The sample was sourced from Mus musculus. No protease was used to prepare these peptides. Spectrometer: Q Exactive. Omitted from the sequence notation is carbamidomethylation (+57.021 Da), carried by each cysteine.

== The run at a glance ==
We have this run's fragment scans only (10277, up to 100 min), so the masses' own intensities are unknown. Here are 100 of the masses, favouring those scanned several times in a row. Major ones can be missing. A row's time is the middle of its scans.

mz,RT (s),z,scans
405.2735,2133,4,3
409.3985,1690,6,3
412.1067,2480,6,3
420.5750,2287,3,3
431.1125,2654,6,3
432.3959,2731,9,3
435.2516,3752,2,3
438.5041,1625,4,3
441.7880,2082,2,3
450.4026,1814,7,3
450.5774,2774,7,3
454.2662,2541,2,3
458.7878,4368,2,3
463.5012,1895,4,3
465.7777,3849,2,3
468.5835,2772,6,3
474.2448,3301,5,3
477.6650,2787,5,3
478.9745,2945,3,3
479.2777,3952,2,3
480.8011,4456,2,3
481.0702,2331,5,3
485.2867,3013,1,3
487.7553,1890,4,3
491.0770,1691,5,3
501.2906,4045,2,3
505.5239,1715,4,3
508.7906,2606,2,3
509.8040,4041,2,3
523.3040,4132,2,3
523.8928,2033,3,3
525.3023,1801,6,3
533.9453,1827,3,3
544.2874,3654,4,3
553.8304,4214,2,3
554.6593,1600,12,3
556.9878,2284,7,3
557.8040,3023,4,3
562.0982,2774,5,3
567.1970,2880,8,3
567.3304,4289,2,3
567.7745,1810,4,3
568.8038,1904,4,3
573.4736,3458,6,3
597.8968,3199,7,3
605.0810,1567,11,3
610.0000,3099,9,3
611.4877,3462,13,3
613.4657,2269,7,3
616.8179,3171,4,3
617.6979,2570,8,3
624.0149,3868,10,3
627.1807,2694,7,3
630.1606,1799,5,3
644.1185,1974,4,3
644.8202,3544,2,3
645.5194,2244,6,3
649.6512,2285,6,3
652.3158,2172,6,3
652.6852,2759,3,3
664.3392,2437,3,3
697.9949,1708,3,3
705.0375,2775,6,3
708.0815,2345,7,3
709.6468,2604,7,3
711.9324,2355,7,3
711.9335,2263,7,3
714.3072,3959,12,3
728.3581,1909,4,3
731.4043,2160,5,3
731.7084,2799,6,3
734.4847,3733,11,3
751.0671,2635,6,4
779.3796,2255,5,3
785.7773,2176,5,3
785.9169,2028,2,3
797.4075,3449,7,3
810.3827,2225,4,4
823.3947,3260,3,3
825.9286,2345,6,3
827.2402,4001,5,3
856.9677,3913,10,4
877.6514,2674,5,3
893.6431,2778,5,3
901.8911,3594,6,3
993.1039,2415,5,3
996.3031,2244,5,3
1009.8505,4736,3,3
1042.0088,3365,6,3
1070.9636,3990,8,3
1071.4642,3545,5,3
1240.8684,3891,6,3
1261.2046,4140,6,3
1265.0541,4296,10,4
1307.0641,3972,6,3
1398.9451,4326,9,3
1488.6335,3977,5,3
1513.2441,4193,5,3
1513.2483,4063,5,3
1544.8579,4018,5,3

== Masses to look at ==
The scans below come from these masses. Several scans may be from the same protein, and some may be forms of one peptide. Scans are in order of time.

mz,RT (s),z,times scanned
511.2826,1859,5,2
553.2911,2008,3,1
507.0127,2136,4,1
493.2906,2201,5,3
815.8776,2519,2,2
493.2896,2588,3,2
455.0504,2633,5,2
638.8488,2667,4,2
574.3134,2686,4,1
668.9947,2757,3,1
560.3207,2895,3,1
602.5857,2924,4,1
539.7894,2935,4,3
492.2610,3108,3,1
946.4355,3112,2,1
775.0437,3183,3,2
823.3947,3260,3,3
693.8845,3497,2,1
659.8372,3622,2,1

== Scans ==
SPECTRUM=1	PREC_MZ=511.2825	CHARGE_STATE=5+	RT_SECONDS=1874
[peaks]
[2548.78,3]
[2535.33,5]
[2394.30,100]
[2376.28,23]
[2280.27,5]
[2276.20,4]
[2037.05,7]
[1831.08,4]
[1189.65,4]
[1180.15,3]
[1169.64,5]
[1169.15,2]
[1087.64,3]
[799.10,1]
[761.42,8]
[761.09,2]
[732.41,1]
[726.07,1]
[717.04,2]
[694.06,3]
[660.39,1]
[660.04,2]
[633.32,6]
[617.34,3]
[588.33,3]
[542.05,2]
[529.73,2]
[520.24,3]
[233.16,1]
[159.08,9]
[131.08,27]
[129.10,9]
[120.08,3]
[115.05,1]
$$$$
Top candidate: SAGGSNTFSRTTKAVVVKKIETRD - good, 90%
Matched peaks: [(115.05, "internal GG"), (120.08, "Imm-F"), (131.08, "a2"), (159.08, "b2"), (520.24, "y4"), (633.32, "y5"), (660.04, "y17 3+"), (761.42, "y6"), (1087.64, "y9"), (1169.15, "y21 2+"), (1169.64, "y21 2+ isotope"), (1831.08, "y16"), (2280.27, "y20"), (2376.28, "y22-H2O"), (2394.30, "y22")]

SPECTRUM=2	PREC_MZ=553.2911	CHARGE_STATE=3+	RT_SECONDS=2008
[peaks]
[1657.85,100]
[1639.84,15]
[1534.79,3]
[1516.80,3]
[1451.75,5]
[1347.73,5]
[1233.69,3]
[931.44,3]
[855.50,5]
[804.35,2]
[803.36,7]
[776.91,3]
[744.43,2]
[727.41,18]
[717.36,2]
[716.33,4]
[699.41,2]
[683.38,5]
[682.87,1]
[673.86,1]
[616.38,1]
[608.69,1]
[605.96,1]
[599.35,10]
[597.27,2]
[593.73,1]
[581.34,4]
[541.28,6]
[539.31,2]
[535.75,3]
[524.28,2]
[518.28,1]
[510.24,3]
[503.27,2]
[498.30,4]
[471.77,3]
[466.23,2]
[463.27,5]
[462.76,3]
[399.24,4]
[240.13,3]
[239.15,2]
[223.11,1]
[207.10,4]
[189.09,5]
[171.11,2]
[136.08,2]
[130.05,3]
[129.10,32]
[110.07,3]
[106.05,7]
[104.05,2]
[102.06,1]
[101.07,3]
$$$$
Top candidate: (ac)-SIRVTQKSYKMSTS - firm, 99%
Matched peaks: [(101.07, "Imm-Q"), (102.06, "a1"), (104.05, "Imm-M"), (106.05, "y1"), (130.05, "b1"), (136.08, "Imm-Y"), (189.09, "y2-H2O"), (207.10, "y2"), (399.24, "b3"), (462.76, "b8-H2O 2+"), (466.23, "y8 2+"), (471.77, "b8 2+"), (498.30, "b4"), (510.24, "internal SYKM"), (581.34, "b5-H2O"), (599.35, "b5"), (673.86, "b11-H2O 2+"), (682.87, "b11 2+"), (716.33, "y6"), (727.41, "b6"), (776.91, "b13 2+"), (803.36, "y7"), (855.50, "b7"), (1233.69, "b10"), (1451.75, "b12"), (1534.79, "b13-H2O"), (1657.85, "parent")]

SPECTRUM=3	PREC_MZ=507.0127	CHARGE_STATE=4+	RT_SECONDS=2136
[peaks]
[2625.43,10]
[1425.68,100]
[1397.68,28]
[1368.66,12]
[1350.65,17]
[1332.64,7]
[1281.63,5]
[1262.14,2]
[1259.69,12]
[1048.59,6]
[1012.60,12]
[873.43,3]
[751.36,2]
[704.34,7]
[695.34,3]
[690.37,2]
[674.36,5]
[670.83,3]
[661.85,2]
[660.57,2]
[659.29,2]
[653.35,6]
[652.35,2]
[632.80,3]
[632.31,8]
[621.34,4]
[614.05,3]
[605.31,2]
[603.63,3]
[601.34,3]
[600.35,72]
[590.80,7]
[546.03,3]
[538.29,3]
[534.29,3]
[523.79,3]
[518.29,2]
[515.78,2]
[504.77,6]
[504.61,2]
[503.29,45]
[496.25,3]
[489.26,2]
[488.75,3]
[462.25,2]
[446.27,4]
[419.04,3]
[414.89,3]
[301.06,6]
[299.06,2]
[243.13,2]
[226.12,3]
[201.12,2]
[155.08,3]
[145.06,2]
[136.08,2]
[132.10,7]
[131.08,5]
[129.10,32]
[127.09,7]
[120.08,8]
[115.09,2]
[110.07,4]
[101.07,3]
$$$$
Top candidate: SGPRAFSSRSFTSGPGARIS - good, 90%
Matched peaks: [(120.08, "Imm-F"), (127.09, "internal GP-CO"), (145.06, "b2"), (155.08, "internal GP"), (201.12, "y2-H2O"), (226.12, "internal PGA"), (446.27, "y4"), (503.29, "y5"), (590.80, "b11 2+"), (600.35, "y6"), (632.31, "b12-H2O 2+"), (632.80, "b12-NH3 2+"), (661.85, "y13 2+"), (704.34, "b14-H2O 2+"), (1281.63, "b12"), (1350.65, "b13-H2O"), (1368.66, "b13"), (1397.68, "a14"), (1425.68, "b14")]

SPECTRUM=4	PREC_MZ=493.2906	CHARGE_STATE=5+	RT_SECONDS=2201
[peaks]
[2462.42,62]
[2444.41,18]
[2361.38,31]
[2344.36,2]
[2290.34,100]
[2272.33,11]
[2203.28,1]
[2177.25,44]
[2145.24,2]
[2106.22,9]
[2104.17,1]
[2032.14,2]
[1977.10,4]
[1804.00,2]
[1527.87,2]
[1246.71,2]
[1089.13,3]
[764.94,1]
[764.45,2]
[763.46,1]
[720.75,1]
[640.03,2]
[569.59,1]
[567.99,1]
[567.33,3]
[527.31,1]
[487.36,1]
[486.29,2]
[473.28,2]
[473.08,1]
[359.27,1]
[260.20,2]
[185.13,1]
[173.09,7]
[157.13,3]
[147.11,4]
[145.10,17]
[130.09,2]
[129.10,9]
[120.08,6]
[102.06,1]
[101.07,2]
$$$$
Top candidate: TALAKDRTKNRYLPAFEKVLK - good, 90%
Matched peaks: [(102.06, "Imm-E"), (120.08, "Imm-F"), (129.10, "y1-H2O"), (130.09, "y1-NH3"), (145.10, "a2"), (147.11, "y1"), (157.13, "internal AL-CO"), (173.09, "b2"), (185.13, "internal AL"), (260.20, "y2"), (359.27, "y3"), (473.08, "y20 5+"), (473.28, "y20 5+ isotope"), (487.36, "y4"), (567.33, "b15 3+"), (763.46, "y6"), (1089.13, "y18 2+"), (2104.17, "b18"), (2106.22, "y17"), (2177.25, "y18"), (2272.33, "y19-H2O"), (2290.34, "y19"), (2344.36, "y20-NH3"), (2361.38, "y20"), (2462.42, "parent")]

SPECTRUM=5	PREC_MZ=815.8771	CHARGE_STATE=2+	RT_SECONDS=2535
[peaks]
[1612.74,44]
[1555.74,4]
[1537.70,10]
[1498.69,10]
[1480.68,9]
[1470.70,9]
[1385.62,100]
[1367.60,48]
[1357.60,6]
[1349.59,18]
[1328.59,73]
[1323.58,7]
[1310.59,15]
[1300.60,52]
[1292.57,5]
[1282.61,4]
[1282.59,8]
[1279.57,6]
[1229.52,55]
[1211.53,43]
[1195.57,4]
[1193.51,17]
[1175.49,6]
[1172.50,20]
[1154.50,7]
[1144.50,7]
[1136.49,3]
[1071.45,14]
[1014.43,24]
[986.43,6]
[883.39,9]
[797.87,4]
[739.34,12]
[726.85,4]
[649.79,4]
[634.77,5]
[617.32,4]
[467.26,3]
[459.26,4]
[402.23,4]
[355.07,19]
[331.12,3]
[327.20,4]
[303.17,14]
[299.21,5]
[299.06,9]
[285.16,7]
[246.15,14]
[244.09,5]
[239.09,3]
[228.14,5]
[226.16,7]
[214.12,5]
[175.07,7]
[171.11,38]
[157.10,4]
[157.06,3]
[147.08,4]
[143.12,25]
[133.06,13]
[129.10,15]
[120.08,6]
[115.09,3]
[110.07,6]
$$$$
Top candidate: SSSSSFRGSMGTGVGLGG - firm, 99%
Matched peaks: [(120.08, "Imm-F"), (129.10, "internal GV-CO"), (133.06, "y2"), (143.12, "internal GL-CO"), (147.08, "a2"), (157.06, "b2-H2O"), (157.10, "internal GV"), (171.11, "internal GL"), (175.07, "b2"), (214.12, "internal GVG"), (228.14, "y3-H2O"), (244.09, "b3-H2O"), (246.15, "y3"), (285.16, "y4-H2O"), (303.17, "y4"), (327.20, "internal GVGL"), (331.12, "b4-H2O"), (402.23, "y5"), (459.26, "y6"), (617.32, "y8"), (739.34, "b7"), (883.39, "b9"), (1014.43, "b10"), (1071.45, "b11"), (1144.50, "a12"), (1154.50, "b12-H2O"), (1172.50, "b12"), (1195.57, "y13"), (1229.52, "b13"), (1282.61, "y14"), (1300.60, "a14"), (1310.59, "b14-H2O"), (1328.59, "b14"), (1367.60, "b15-H2O"), (1385.62, "b15"), (1470.70, "a16"), (1480.68, "b16-H2O"), (1498.69, "b16"), (1537.70, "b17-H2O")]

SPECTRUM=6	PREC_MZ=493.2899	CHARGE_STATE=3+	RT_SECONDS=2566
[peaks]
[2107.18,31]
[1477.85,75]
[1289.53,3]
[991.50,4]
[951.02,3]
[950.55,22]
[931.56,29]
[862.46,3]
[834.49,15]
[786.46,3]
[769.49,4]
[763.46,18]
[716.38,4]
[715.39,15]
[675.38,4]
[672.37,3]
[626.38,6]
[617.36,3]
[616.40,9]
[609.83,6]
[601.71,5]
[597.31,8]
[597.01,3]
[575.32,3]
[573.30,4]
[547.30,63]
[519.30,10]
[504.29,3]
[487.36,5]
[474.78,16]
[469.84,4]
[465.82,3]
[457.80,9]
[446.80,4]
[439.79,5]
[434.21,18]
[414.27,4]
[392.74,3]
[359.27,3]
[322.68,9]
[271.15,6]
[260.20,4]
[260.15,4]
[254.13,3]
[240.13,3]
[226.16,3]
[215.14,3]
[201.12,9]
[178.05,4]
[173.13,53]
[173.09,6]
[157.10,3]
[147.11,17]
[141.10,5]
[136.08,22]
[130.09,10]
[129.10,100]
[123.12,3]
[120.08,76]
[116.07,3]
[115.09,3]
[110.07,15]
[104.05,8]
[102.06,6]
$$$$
Against scan 4, this peptide measures about 984.57 Da lighter. Recurring here: scan 4's y1, y2, y3, y4 and y6.
Top candidate: NRYLPAFEKVLK - firm, 99%
Matched peaks: [(102.06, "Imm-E"), (120.08, "Imm-F"), (129.10, "y1-H2O"), (130.09, "y1-NH3"), (136.08, "Imm-Y"), (147.11, "y1"), (254.13, "b2-NH3"), (260.20, "y2"), (271.15, "b2"), (322.68, "b5 2+"), (359.27, "y3"), (434.21, "b3"), (487.36, "y4"), (519.30, "a4"), (547.30, "b4"), (573.30, "internal PAFEK"), (609.83, "b10 2+"), (616.40, "y5"), (672.37, "internal PAFEKV"), (715.39, "b6"), (763.46, "y6"), (834.49, "y7"), (862.46, "b7"), (931.56, "y8"), (991.50, "b8"), (1477.85, "parent")]

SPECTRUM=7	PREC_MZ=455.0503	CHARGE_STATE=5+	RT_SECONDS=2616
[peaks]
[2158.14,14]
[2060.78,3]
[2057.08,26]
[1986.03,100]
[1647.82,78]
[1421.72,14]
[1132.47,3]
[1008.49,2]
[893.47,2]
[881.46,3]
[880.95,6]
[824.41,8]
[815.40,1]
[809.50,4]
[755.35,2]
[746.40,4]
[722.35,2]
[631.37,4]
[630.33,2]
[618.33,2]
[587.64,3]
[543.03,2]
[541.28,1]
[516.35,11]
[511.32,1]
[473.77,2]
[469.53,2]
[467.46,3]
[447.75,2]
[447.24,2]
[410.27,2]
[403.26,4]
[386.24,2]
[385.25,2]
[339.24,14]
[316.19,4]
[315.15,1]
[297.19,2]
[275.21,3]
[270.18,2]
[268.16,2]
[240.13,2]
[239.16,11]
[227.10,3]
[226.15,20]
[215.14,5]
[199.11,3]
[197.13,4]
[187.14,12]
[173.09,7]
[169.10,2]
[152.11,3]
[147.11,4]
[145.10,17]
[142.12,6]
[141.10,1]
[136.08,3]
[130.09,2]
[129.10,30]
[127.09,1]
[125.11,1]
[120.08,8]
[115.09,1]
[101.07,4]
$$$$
Top candidate: LTAPKIPEGEKVDFDDIQKK - firm, 99%
Matched peaks: [(101.07, "Imm-Q"), (120.08, "Imm-F"), (129.10, "y1-H2O"), (130.09, "y1-NH3"), (141.10, "internal AP-CO"), (145.10, "internal TA-CO"), (147.11, "y1"), (169.10, "internal AP"), (173.09, "internal TA"), (187.14, "a2"), (197.13, "b2-H2O"), (199.11, "internal PE-CO"), (215.14, "b2"), (226.15, "internal PK"), (227.10, "internal PE"), (268.16, "b3-H2O"), (275.21, "y2"), (297.19, "internal APK"), (316.19, "y5 2+"), (339.24, "internal PKI"), (385.25, "y3-H2O"), (386.24, "y3-NH3"), (403.26, "y3"), (410.27, "internal APKI"), (447.24, "y7 2+"), (511.32, "b5"), (516.35, "y4"), (587.64, "y15 3+"), (618.33, "y10 2+"), (630.33, "y16 3+"), (631.37, "y5"), (746.40, "y6"), (815.40, "y14-H2O 2+"), (824.41, "y14 2+"), (880.95, "y15 2+"), (893.47, "y7"), (1008.49, "y8"), (1421.72, "y12"), (1647.82, "y14"), (1986.03, "y17"), (2057.08, "y18"), (2158.14, "y19")]

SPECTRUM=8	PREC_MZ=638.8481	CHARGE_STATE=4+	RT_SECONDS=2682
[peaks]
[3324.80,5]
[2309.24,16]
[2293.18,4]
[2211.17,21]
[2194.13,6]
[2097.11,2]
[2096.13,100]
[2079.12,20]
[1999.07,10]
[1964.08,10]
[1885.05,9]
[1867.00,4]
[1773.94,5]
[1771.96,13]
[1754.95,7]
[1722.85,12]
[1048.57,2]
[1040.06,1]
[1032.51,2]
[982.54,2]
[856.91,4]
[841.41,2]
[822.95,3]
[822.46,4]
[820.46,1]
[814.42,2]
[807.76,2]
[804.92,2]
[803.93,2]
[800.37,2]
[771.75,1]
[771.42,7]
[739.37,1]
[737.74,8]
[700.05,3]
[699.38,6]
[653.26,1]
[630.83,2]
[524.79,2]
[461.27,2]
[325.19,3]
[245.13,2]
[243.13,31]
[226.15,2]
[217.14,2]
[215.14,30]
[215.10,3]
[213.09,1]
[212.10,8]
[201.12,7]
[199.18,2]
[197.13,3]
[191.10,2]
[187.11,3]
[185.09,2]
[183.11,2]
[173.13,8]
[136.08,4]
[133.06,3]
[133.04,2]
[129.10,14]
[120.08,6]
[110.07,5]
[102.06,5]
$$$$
Top candidate: LEVDPNIQAVRTQEKEQIKSLN - good, 90%
Matched peaks: [(102.06, "Imm-E"), (133.06, "y1"), (173.13, "internal SL-CO"), (183.11, "internal SL-H2O"), (185.09, "internal DP-CO"), (187.11, "internal VD-CO"), (201.12, "internal SL"), (212.10, "internal PN"), (213.09, "internal DP"), (215.10, "internal VD"), (215.14, "a2"), (243.13, "b2"), (325.19, "internal PNI"), (461.27, "y4"), (699.38, "y18 3+"), (737.74, "y19 3+"), (814.42, "y7-NH3"), (822.46, "y14 2+"), (1040.06, "y18-NH3 2+"), (1048.57, "y18 2+"), (1754.95, "y15-NH3"), (1771.96, "y15"), (1885.05, "y16"), (1999.07, "y17"), (2079.12, "y18-NH3"), (2096.13, "y18"), (2194.13, "y19-NH3"), (2211.17, "y19"), (2293.18, "y20-NH3")]

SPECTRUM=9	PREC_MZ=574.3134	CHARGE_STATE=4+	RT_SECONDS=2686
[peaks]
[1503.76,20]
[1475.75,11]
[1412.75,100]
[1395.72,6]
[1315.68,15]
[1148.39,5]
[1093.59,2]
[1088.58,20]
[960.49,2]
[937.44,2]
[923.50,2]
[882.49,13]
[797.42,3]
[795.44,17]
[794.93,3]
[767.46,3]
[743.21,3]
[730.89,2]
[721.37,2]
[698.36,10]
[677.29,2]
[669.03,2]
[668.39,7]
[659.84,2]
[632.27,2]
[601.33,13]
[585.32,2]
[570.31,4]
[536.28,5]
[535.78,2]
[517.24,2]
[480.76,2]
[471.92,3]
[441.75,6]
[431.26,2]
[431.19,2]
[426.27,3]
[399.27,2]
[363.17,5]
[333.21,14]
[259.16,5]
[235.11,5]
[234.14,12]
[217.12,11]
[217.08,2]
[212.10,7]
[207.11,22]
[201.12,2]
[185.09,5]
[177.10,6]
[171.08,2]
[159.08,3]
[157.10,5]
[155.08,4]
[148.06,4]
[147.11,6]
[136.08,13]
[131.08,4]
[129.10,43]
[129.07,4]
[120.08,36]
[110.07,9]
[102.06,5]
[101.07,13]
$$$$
Top candidate: SPLKLEVDPNIQAVRTQEKE - firm, 99%
Matched peaks: [(101.07, "Imm-Q"), (102.06, "Imm-E"), (148.06, "y1"), (157.10, "a2"), (185.09, "b2"), (212.10, "internal PN"), (426.27, "b4"), (441.75, "b8 2+"), (535.78, "y9-H2O 2+"), (536.28, "y9-NH3 2+"), (601.33, "y10 2+"), (668.39, "b6"), (698.36, "y12-NH3 2+"), (767.46, "b7"), (882.49, "b8"), (1088.58, "y9"), (1093.59, "b10"), (1395.72, "y12-NH3"), (1412.75, "y12")]

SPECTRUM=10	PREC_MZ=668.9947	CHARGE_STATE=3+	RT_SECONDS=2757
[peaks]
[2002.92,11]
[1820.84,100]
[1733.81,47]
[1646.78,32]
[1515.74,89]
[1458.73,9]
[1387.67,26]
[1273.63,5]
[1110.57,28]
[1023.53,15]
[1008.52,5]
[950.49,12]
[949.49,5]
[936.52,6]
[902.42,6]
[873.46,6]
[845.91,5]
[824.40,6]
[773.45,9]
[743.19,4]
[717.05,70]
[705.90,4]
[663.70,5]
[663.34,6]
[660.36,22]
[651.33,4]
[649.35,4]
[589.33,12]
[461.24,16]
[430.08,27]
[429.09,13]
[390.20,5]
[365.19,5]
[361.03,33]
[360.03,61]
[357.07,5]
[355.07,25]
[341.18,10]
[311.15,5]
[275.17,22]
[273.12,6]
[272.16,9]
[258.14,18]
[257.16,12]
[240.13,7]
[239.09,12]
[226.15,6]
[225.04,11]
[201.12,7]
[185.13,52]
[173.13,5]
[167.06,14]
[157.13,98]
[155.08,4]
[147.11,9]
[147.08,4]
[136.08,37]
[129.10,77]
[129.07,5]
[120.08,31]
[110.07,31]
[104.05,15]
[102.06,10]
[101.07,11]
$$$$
Top candidate: ALSSMGANYSSYLAKADQK - firm, 99%
Matched peaks: [(101.07, "Imm-Q"), (104.05, "Imm-M"), (129.07, "internal GA"), (129.10, "y1-H2O"), (136.08, "Imm-Y"), (147.11, "y1"), (157.13, "a2"), (173.13, "internal LS-CO"), (185.13, "b2"), (201.12, "internal LS"), (257.16, "y2-H2O"), (258.14, "y2-NH3"), (272.16, "b3"), (275.17, "y2"), (341.18, "b4-H2O"), (390.20, "y3"), (461.24, "y4"), (589.33, "y5"), (660.36, "y6"), (773.45, "y7"), (902.42, "y17-NH3 2+"), (936.52, "y8"), (1023.53, "y9"), (1110.57, "y10"), (1273.63, "y11"), (1387.67, "y12"), (1458.73, "y13"), (1515.74, "y14"), (1646.78, "y15"), (1733.81, "y16"), (1820.84, "y17")]

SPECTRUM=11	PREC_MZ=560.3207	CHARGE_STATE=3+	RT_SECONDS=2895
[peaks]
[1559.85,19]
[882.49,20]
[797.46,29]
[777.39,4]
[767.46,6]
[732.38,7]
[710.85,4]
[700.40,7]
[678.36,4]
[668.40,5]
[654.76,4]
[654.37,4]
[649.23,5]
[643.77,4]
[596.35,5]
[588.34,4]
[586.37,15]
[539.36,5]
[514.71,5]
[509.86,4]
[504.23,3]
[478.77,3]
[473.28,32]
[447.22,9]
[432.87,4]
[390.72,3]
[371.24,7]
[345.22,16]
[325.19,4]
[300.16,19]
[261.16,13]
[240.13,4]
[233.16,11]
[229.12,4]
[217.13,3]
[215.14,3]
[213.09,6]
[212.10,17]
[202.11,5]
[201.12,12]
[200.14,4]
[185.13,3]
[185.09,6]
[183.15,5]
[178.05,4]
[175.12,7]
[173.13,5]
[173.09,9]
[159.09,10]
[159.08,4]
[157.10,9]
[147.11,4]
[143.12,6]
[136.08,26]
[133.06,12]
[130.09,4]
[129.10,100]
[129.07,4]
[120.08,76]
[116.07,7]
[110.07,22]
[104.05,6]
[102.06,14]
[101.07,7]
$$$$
Compared with scan 9, the neutral mass is about 615.28 Da lighter. The peaks in common include that scan's b2, b6, b7 and b8. Shifted by that mass: scan 9's y9 to 473.28 (y4 here), y12 to 797.46 (y7 here).
Top candidate: SPLKLEVDPNIQAVR - firm, 99%
Matched peaks: [(101.07, "Imm-Q"), (102.06, "Imm-E"), (157.10, "a2"), (175.12, "y1"), (185.09, "b2"), (325.19, "internal PNI"), (345.22, "y3"), (390.72, "y7-NH3 2+"), (473.28, "y4"), (539.36, "b5"), (586.37, "y5"), (668.40, "b6"), (700.40, "y6"), (767.46, "b7"), (797.46, "y7"), (882.49, "b8")]

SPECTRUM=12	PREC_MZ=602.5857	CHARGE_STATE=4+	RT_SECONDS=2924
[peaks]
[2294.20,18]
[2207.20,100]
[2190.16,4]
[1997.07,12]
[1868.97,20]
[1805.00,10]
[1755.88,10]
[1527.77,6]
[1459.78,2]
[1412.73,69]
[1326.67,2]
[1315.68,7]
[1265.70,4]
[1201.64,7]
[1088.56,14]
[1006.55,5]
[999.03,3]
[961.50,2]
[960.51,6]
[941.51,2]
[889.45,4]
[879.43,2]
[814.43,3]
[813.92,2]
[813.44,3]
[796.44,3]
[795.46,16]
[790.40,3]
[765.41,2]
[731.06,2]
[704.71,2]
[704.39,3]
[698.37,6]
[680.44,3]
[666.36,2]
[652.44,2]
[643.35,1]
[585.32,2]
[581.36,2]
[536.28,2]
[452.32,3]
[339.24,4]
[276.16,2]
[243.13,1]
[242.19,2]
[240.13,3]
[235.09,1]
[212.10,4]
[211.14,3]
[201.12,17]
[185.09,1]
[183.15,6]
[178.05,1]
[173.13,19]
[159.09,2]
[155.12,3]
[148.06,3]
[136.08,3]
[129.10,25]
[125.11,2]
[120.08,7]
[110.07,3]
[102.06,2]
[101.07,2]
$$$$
Compared with scan 9, this peptide measures about 113.09 Da heavier. Recurring here: scan 9's y1, y9 and y12.
Top candidate: LSPLKLEVDPNIQAVRTQEKE - firm, 99%
Matched peaks: [(101.07, "Imm-Q"), (102.06, "Imm-E"), (148.06, "y1"), (173.13, "a2"), (183.15, "internal PL-CO"), (185.09, "internal SP"), (201.12, "b2"), (211.14, "internal PL"), (212.10, "internal PN"), (242.19, "internal LK"), (243.13, "internal LE"), (276.16, "y2"), (339.24, "internal PLK"), (452.32, "internal PLKL"), (536.28, "y9-NH3 2+"), (581.36, "internal PLKLE"), (652.44, "b6"), (666.36, "y17 3+"), (698.37, "y12-NH3 2+"), (765.41, "y20 3+"), (790.40, "y6"), (813.92, "y14 2+"), (960.51, "y8"), (999.03, "y17 2+"), (1088.56, "y9"), (1201.64, "y10"), (1315.68, "y11"), (1412.73, "y12"), (1527.77, "y13"), (1755.88, "y15"), (1868.97, "y16"), (1997.07, "y17"), (2190.16, "y19-NH3"), (2207.20, "y19"), (2294.20, "y20")]

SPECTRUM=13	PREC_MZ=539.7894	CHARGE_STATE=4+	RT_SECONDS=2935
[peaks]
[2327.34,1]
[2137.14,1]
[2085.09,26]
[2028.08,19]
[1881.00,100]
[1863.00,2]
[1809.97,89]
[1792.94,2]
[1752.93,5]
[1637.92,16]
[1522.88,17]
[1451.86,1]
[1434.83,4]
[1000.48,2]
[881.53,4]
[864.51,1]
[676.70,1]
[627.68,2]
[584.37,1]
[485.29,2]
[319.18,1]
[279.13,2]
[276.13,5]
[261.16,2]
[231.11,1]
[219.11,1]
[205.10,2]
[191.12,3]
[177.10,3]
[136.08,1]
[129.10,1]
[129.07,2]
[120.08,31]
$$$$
Top candidate: AGFAGDDAPRAVFPSIVGRPR - firm, 99%
Matched peaks: [(120.08, "Imm-F"), (129.07, "b2"), (177.10, "internal GF-CO"), (191.12, "internal FA-CO"), (205.10, "internal GF"), (219.11, "internal FA"), (276.13, "b3"), (485.29, "y4"), (584.37, "y5"), (627.68, "y18 3+"), (676.70, "y19 3+"), (864.51, "y8-NH3"), (881.53, "y8"), (1434.83, "y13-NH3"), (1451.86, "y13"), (1522.88, "y14"), (1637.92, "y15"), (1752.93, "y16"), (1792.94, "y17-NH3"), (1809.97, "y17"), (1863.00, "y18-H2O"), (1881.00, "y18"), (2028.08, "y19"), (2085.09, "y20")]

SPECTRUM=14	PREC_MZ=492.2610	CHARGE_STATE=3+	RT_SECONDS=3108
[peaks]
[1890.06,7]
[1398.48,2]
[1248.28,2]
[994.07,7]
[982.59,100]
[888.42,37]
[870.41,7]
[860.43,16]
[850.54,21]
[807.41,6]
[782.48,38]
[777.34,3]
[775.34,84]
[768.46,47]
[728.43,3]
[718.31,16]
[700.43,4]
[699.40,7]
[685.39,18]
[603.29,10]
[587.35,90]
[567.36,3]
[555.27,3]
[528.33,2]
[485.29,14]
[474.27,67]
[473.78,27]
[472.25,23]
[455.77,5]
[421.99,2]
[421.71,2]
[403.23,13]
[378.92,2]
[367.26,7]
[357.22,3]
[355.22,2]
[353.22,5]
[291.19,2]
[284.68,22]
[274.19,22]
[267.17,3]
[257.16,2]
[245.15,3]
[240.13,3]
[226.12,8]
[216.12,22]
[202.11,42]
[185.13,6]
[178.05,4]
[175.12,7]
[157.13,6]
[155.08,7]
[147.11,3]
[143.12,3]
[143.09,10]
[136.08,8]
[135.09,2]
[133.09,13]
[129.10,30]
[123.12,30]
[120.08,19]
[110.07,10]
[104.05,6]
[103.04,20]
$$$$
Top candidate: RSLDMDGIIAEVR - firm, 99%
Matched peaks: [(104.05, "Imm-M"), (175.12, "y1"), (257.16, "y2-NH3"), (274.19, "y2"), (357.22, "b3"), (403.23, "y3"), (472.25, "b4"), (474.27, "y4"), (587.35, "y5"), (603.29, "b5"), (700.43, "y6"), (718.31, "b6"), (775.34, "b7"), (860.43, "a8"), (870.41, "b8-H2O"), (888.42, "b8")]

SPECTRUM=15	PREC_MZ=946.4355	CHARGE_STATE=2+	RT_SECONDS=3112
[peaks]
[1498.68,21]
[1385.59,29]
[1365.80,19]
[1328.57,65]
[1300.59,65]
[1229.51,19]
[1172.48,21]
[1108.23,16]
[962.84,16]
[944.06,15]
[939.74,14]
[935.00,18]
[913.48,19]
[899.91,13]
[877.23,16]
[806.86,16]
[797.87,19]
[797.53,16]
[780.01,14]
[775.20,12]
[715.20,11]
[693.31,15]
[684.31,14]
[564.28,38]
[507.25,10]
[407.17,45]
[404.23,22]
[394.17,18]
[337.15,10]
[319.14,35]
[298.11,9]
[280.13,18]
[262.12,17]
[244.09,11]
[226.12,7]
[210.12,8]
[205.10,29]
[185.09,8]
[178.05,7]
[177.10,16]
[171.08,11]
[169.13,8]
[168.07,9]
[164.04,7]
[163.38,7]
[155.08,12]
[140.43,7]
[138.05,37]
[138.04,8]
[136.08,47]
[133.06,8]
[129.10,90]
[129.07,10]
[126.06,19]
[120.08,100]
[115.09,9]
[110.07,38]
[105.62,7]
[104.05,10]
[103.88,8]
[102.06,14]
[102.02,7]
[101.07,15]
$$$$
Relative to scan 5, this peptide measures about 261.12 Da heavier. Shared peaks include that scan's b12, b13, b14, b15, b16 and y2. Shifted by that mass: that scan's y3 to 507.25 (y6 here), y4 to 564.28 (y7 here).
Top candidate: SSSSSFRGSMGTGVGLGGFGG - good, 90%
Matched peaks: [(104.05, "Imm-M"), (120.08, "Imm-F"), (133.06, "y2"), (244.09, "b3-H2O"), (262.12, "y3-H2O"), (280.13, "y3"), (319.14, "y4-H2O"), (337.15, "y4"), (394.17, "y5"), (507.25, "y6"), (564.28, "y7"), (684.31, "b15-H2O 2+"), (693.31, "b15 2+"), (797.87, "b18-H2O 2+"), (806.86, "b18 2+"), (899.91, "b20-H2O 2+"), (1172.48, "b12"), (1229.51, "b13"), (1300.59, "a14"), (1328.57, "b14"), (1385.59, "b15"), (1498.68, "b16")]

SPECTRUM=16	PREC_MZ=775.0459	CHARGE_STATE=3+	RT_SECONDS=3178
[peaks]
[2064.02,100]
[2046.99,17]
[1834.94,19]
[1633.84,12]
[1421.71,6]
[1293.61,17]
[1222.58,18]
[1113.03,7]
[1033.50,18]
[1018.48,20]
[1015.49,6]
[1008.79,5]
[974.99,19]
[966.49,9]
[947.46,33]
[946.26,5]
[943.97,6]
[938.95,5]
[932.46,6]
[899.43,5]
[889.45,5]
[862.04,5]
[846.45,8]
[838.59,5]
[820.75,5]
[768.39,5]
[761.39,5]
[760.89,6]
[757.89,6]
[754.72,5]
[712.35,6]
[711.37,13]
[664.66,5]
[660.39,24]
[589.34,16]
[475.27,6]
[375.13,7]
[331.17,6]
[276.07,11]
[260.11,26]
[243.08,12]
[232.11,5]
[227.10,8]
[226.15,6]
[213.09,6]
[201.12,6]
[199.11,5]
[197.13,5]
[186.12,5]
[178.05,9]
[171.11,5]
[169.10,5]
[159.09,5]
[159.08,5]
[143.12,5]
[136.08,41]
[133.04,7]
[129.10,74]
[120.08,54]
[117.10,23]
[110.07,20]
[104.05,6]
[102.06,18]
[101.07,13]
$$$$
Top candidate: VCDNGSGLVKAGFAGDDAPRAVF - firm, 99%
Matched peaks: [(120.08, "Imm-F"), (133.04, "Imm-C(cam)"), (143.12, "internal GL-CO"), (169.10, "internal AP"), (171.11, "internal GL"), (232.11, "a2"), (260.11, "b2"), (276.07, "internal CD"), (375.13, "b3"), (475.27, "y4-NH3"), (589.34, "y5"), (660.39, "y6"), (711.37, "y14 2+"), (760.89, "y15 2+"), (889.45, "y18 2+"), (947.46, "y9"), (966.49, "y20-NH3 2+"), (974.99, "y20 2+"), (1018.48, "y10"), (1222.58, "y12"), (1293.61, "y13"), (1421.71, "y14"), (1834.94, "y19"), (2046.99, "y21-NH3"), (2064.02, "y21")]

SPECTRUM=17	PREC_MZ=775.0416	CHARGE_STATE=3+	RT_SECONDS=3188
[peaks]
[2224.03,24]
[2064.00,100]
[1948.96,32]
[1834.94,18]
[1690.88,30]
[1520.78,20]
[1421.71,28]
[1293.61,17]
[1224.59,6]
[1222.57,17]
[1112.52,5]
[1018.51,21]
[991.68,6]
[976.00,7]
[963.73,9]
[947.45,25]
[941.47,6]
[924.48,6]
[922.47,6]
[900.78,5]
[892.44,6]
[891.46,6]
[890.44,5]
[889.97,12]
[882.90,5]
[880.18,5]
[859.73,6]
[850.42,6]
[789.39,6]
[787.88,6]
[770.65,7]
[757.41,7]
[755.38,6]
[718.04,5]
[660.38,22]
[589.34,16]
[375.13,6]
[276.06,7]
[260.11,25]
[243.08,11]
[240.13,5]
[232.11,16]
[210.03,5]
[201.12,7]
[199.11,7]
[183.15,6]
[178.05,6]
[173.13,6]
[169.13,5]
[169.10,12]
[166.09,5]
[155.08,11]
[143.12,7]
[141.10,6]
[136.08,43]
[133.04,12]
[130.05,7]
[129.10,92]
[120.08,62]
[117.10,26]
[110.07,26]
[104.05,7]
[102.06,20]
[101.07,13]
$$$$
The same precursor as scan 16 and at about the same time. Recurring here: scan 16's y5, y6, y9, y12, y13, y14, y19 and y21.
Top candidate: VCDNGSGLVKAGFAGDDAPRAVF - firm, 99%
Matched peaks: [(120.08, "Imm-F"), (133.04, "Imm-C(cam)"), (141.10, "internal AP-CO"), (166.09, "y1"), (169.10, "internal AP"), (232.11, "a2"), (260.11, "b2"), (276.06, "internal CD"), (375.13, "b3"), (589.34, "y5"), (660.38, "y6"), (890.44, "y8"), (947.45, "y9"), (1112.52, "y22 2+"), (1222.57, "y12"), (1293.61, "y13"), (1421.71, "y14"), (1520.78, "y15"), (1690.88, "y17"), (1834.94, "y19"), (1948.96, "y20"), (2064.00, "y21"), (2224.03, "y22")]

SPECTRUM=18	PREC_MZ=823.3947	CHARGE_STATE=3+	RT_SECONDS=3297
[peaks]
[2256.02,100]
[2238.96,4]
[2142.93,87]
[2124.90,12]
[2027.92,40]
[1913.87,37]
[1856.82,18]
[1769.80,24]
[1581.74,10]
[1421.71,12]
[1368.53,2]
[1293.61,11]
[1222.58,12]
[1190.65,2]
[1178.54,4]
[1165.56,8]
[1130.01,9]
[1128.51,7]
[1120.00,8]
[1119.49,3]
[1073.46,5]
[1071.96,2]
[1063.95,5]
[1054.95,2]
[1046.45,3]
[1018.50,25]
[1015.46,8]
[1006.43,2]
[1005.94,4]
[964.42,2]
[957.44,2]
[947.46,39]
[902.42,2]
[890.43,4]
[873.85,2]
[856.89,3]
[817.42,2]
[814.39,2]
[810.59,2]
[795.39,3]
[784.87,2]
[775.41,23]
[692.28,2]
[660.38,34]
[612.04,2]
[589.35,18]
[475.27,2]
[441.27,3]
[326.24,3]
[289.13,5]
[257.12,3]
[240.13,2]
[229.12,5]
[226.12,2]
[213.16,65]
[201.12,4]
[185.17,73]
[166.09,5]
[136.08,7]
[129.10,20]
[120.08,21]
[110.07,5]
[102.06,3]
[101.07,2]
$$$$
Top candidate: LVIDNGSGMCKAGFAGDDAPRAVF - firm, 99%
Matched peaks: [(120.08, "Imm-F"), (166.09, "y1"), (185.17, "a2"), (201.12, "internal ID-CO"), (213.16, "b2"), (229.12, "internal ID"), (289.13, "internal CK"), (326.24, "b3"), (441.27, "b4"), (475.27, "y4-NH3"), (589.35, "y5"), (660.38, "y6"), (775.41, "y7"), (856.89, "y16 2+"), (890.43, "y8"), (947.46, "y9"), (957.44, "y19 2+"), (1005.94, "y20-NH3 2+"), (1018.50, "y10"), (1071.96, "y21 2+"), (1119.49, "y22-H2O 2+"), (1120.00, "y22-NH3 2+"), (1128.51, "y22 2+"), (1165.56, "y11"), (1222.58, "y12"), (1293.61, "y13"), (1421.71, "y14"), (1581.74, "y15"), (1769.80, "y17"), (1856.82, "y18"), (1913.87, "y19"), (2027.92, "y20"), (2124.90, "y21-H2O"), (2142.93, "y21"), (2238.96, "y22-NH3"), (2256.02, "y22")]

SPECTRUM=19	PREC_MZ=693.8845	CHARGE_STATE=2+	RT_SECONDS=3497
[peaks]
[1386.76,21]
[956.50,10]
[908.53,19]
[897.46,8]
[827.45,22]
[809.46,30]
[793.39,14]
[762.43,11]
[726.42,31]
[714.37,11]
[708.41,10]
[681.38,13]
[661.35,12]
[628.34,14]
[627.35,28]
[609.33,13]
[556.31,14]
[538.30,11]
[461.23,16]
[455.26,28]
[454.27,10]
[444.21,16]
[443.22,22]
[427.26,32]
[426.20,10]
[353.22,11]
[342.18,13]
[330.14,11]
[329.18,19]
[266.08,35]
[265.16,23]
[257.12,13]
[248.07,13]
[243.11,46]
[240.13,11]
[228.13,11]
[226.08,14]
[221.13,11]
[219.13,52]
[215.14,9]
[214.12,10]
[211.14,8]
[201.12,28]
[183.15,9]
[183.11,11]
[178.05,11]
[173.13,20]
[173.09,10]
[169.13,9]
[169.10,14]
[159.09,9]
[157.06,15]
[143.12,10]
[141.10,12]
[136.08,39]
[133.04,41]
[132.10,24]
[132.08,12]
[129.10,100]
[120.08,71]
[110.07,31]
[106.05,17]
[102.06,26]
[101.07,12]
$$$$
Top candidate: AGVGGITAVTVNQSL - firm, 99%
Matched peaks: [(132.10, "y1"), (201.12, "y2-H2O"), (214.12, "internal GVG"), (219.13, "y2"), (228.13, "b3"), (329.18, "y3-H2O"), (330.14, "internal NQS"), (342.18, "b5"), (427.26, "a6"), (443.22, "y4-H2O"), (444.21, "y4-NH3"), (455.26, "b6"), (461.23, "y4"), (538.30, "b7-H2O"), (556.31, "b7"), (609.33, "b8-H2O"), (627.35, "b8"), (661.35, "y6"), (708.41, "b9-H2O"), (726.42, "b9"), (809.46, "b10-H2O"), (908.53, "b11-H2O"), (1386.76, "parent")]

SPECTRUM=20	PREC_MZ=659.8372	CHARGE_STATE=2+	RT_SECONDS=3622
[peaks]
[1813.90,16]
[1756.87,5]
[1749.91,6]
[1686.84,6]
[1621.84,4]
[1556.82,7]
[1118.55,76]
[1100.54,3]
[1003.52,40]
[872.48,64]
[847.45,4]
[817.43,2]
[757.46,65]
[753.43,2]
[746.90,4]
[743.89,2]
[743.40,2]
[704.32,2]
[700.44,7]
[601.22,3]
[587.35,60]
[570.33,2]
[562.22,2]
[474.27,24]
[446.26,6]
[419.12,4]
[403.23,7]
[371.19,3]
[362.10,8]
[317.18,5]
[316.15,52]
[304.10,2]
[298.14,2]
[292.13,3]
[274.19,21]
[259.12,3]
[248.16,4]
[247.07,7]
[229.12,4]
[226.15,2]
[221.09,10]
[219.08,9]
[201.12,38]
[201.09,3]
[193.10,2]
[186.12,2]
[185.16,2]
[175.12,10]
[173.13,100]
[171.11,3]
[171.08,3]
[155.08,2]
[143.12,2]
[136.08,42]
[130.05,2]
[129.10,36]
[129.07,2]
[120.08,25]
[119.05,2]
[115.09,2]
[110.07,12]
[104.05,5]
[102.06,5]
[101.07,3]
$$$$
Compared with scan 14, this peptide measures about 156.10 Da lighter. Shared peaks include scan 14's y1, y2, y3, y4, y5 and y6. Moved by the same mass: that scan's b3 to 201.12 (b2 here), b4 to 316.15 (b3 here), b6 to 562.22 (b5 here).
Top candidate: SLDMDGIIAEVR - firm, 99%
Matched peaks: [(102.06, "Imm-E"), (104.05, "Imm-M"), (143.12, "internal GI-CO"), (171.11, "internal GI"), (173.13, "a2"), (175.12, "y1"), (201.09, "internal AE"), (201.12, "b2"), (219.08, "internal DM-CO"), (229.12, "internal LD"), (247.07, "internal DM"), (274.19, "y2"), (298.14, "b3-H2O"), (304.10, "internal MDG"), (316.15, "b3"), (362.10, "internal DMD"), (403.23, "y3"), (419.12, "internal DMDG"), (474.27, "y4"), (562.22, "b5"), (570.33, "y5-NH3"), (587.35, "y5"), (601.22, "b6-H2O"), (700.44, "y6"), (757.46, "y7"), (872.48, "y8"), (1003.52, "y9"), (1100.54, "y10-H2O"), (1118.55, "y10")]

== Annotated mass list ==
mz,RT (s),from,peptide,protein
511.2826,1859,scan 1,SAGGSNTFSRTTKAVVVKKIETRD,Krt8 (or a close relative)
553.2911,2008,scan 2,(ac)-SIRVTQKSYKMSTS,Krt8 (or a close relative)
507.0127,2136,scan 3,SGPRAFSSRSFTSGPGARIS,Krt8 (or a close relative)
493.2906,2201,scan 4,TALAKDRTKNRYLPAFEKVLK,Gsta1 (or a close relative)
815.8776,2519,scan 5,SSSSSFRGSMGTGVGLGG,Krt8 (or a close relative)
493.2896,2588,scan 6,NRYLPAFEKVLK,Gsta1 (or a close relative)
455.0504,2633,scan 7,LTAPKIPEGEKVDFDDIQKK,Tnnt3
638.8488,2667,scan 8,LEVDPNIQAVRTQEKEQIKSLN,Krt8 (or a close relative)
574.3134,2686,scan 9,SPLKLEVDPNIQAVRTQEKE,Krt8 (or a close relative)
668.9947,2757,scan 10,ALSSMGANYSSYLAKADQK,Tnnt3
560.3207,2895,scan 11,SPLKLEVDPNIQAVR,Krt8 (or a close relative)
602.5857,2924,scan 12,LSPLKLEVDPNIQAVRTQEKE,Krt8 (or a close relative)
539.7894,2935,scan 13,AGFAGDDAPRAVFPSIVGRPR,Actg1 (or a close relative)
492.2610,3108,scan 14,RSLDMDGIIAEVR,Krt8 (or a close relative)
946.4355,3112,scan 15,SSSSSFRGSMGTGVGLGGFGG,Krt8 (or a close relative)
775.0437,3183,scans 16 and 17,VCDNGSGLVKAGFAGDDAPRAVF,Acta1 (or a close relative)
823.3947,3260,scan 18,LVIDNGSGMCKAGFAGDDAPRAVF,Actg1
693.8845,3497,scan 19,AGVGGITAVTVNQSL,Krt8 (or a close relative)
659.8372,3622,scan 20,SLDMDGIIAEVR,Krt8 (or a close relative)

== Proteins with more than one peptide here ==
- Scans 1, 2, 3, 5, 8, 9, 11, 12, 14, 15, 19 and 20: 12 peptides of Keratin, type II cytoskeletal 8 (Krt8, P11679). These scans cover residues 2-34, 43-105, 258-270 and 454-477 of its 490 residues.
- Scans 4 and 6: 2 peptides of Glutathione S-transferase A1 (Gsta1, P13745). These scans cover residues 121-141 of its 223 residues. Each could also come from a close relative.
- Scans 7 and 10: 2 peptides of Troponin T, fast skeletal muscle (Tnnt3, Q9QZ47). These scans cover residues 57-76 and 160-178 of its 272 residues.
- Scans 13 and 18: 2 peptides of Actin, cytoplasmic 2 (Actg1, P63260). These scans cover residues 8-39 of its 375 residues. 1 of the peptides could also come from a close relative.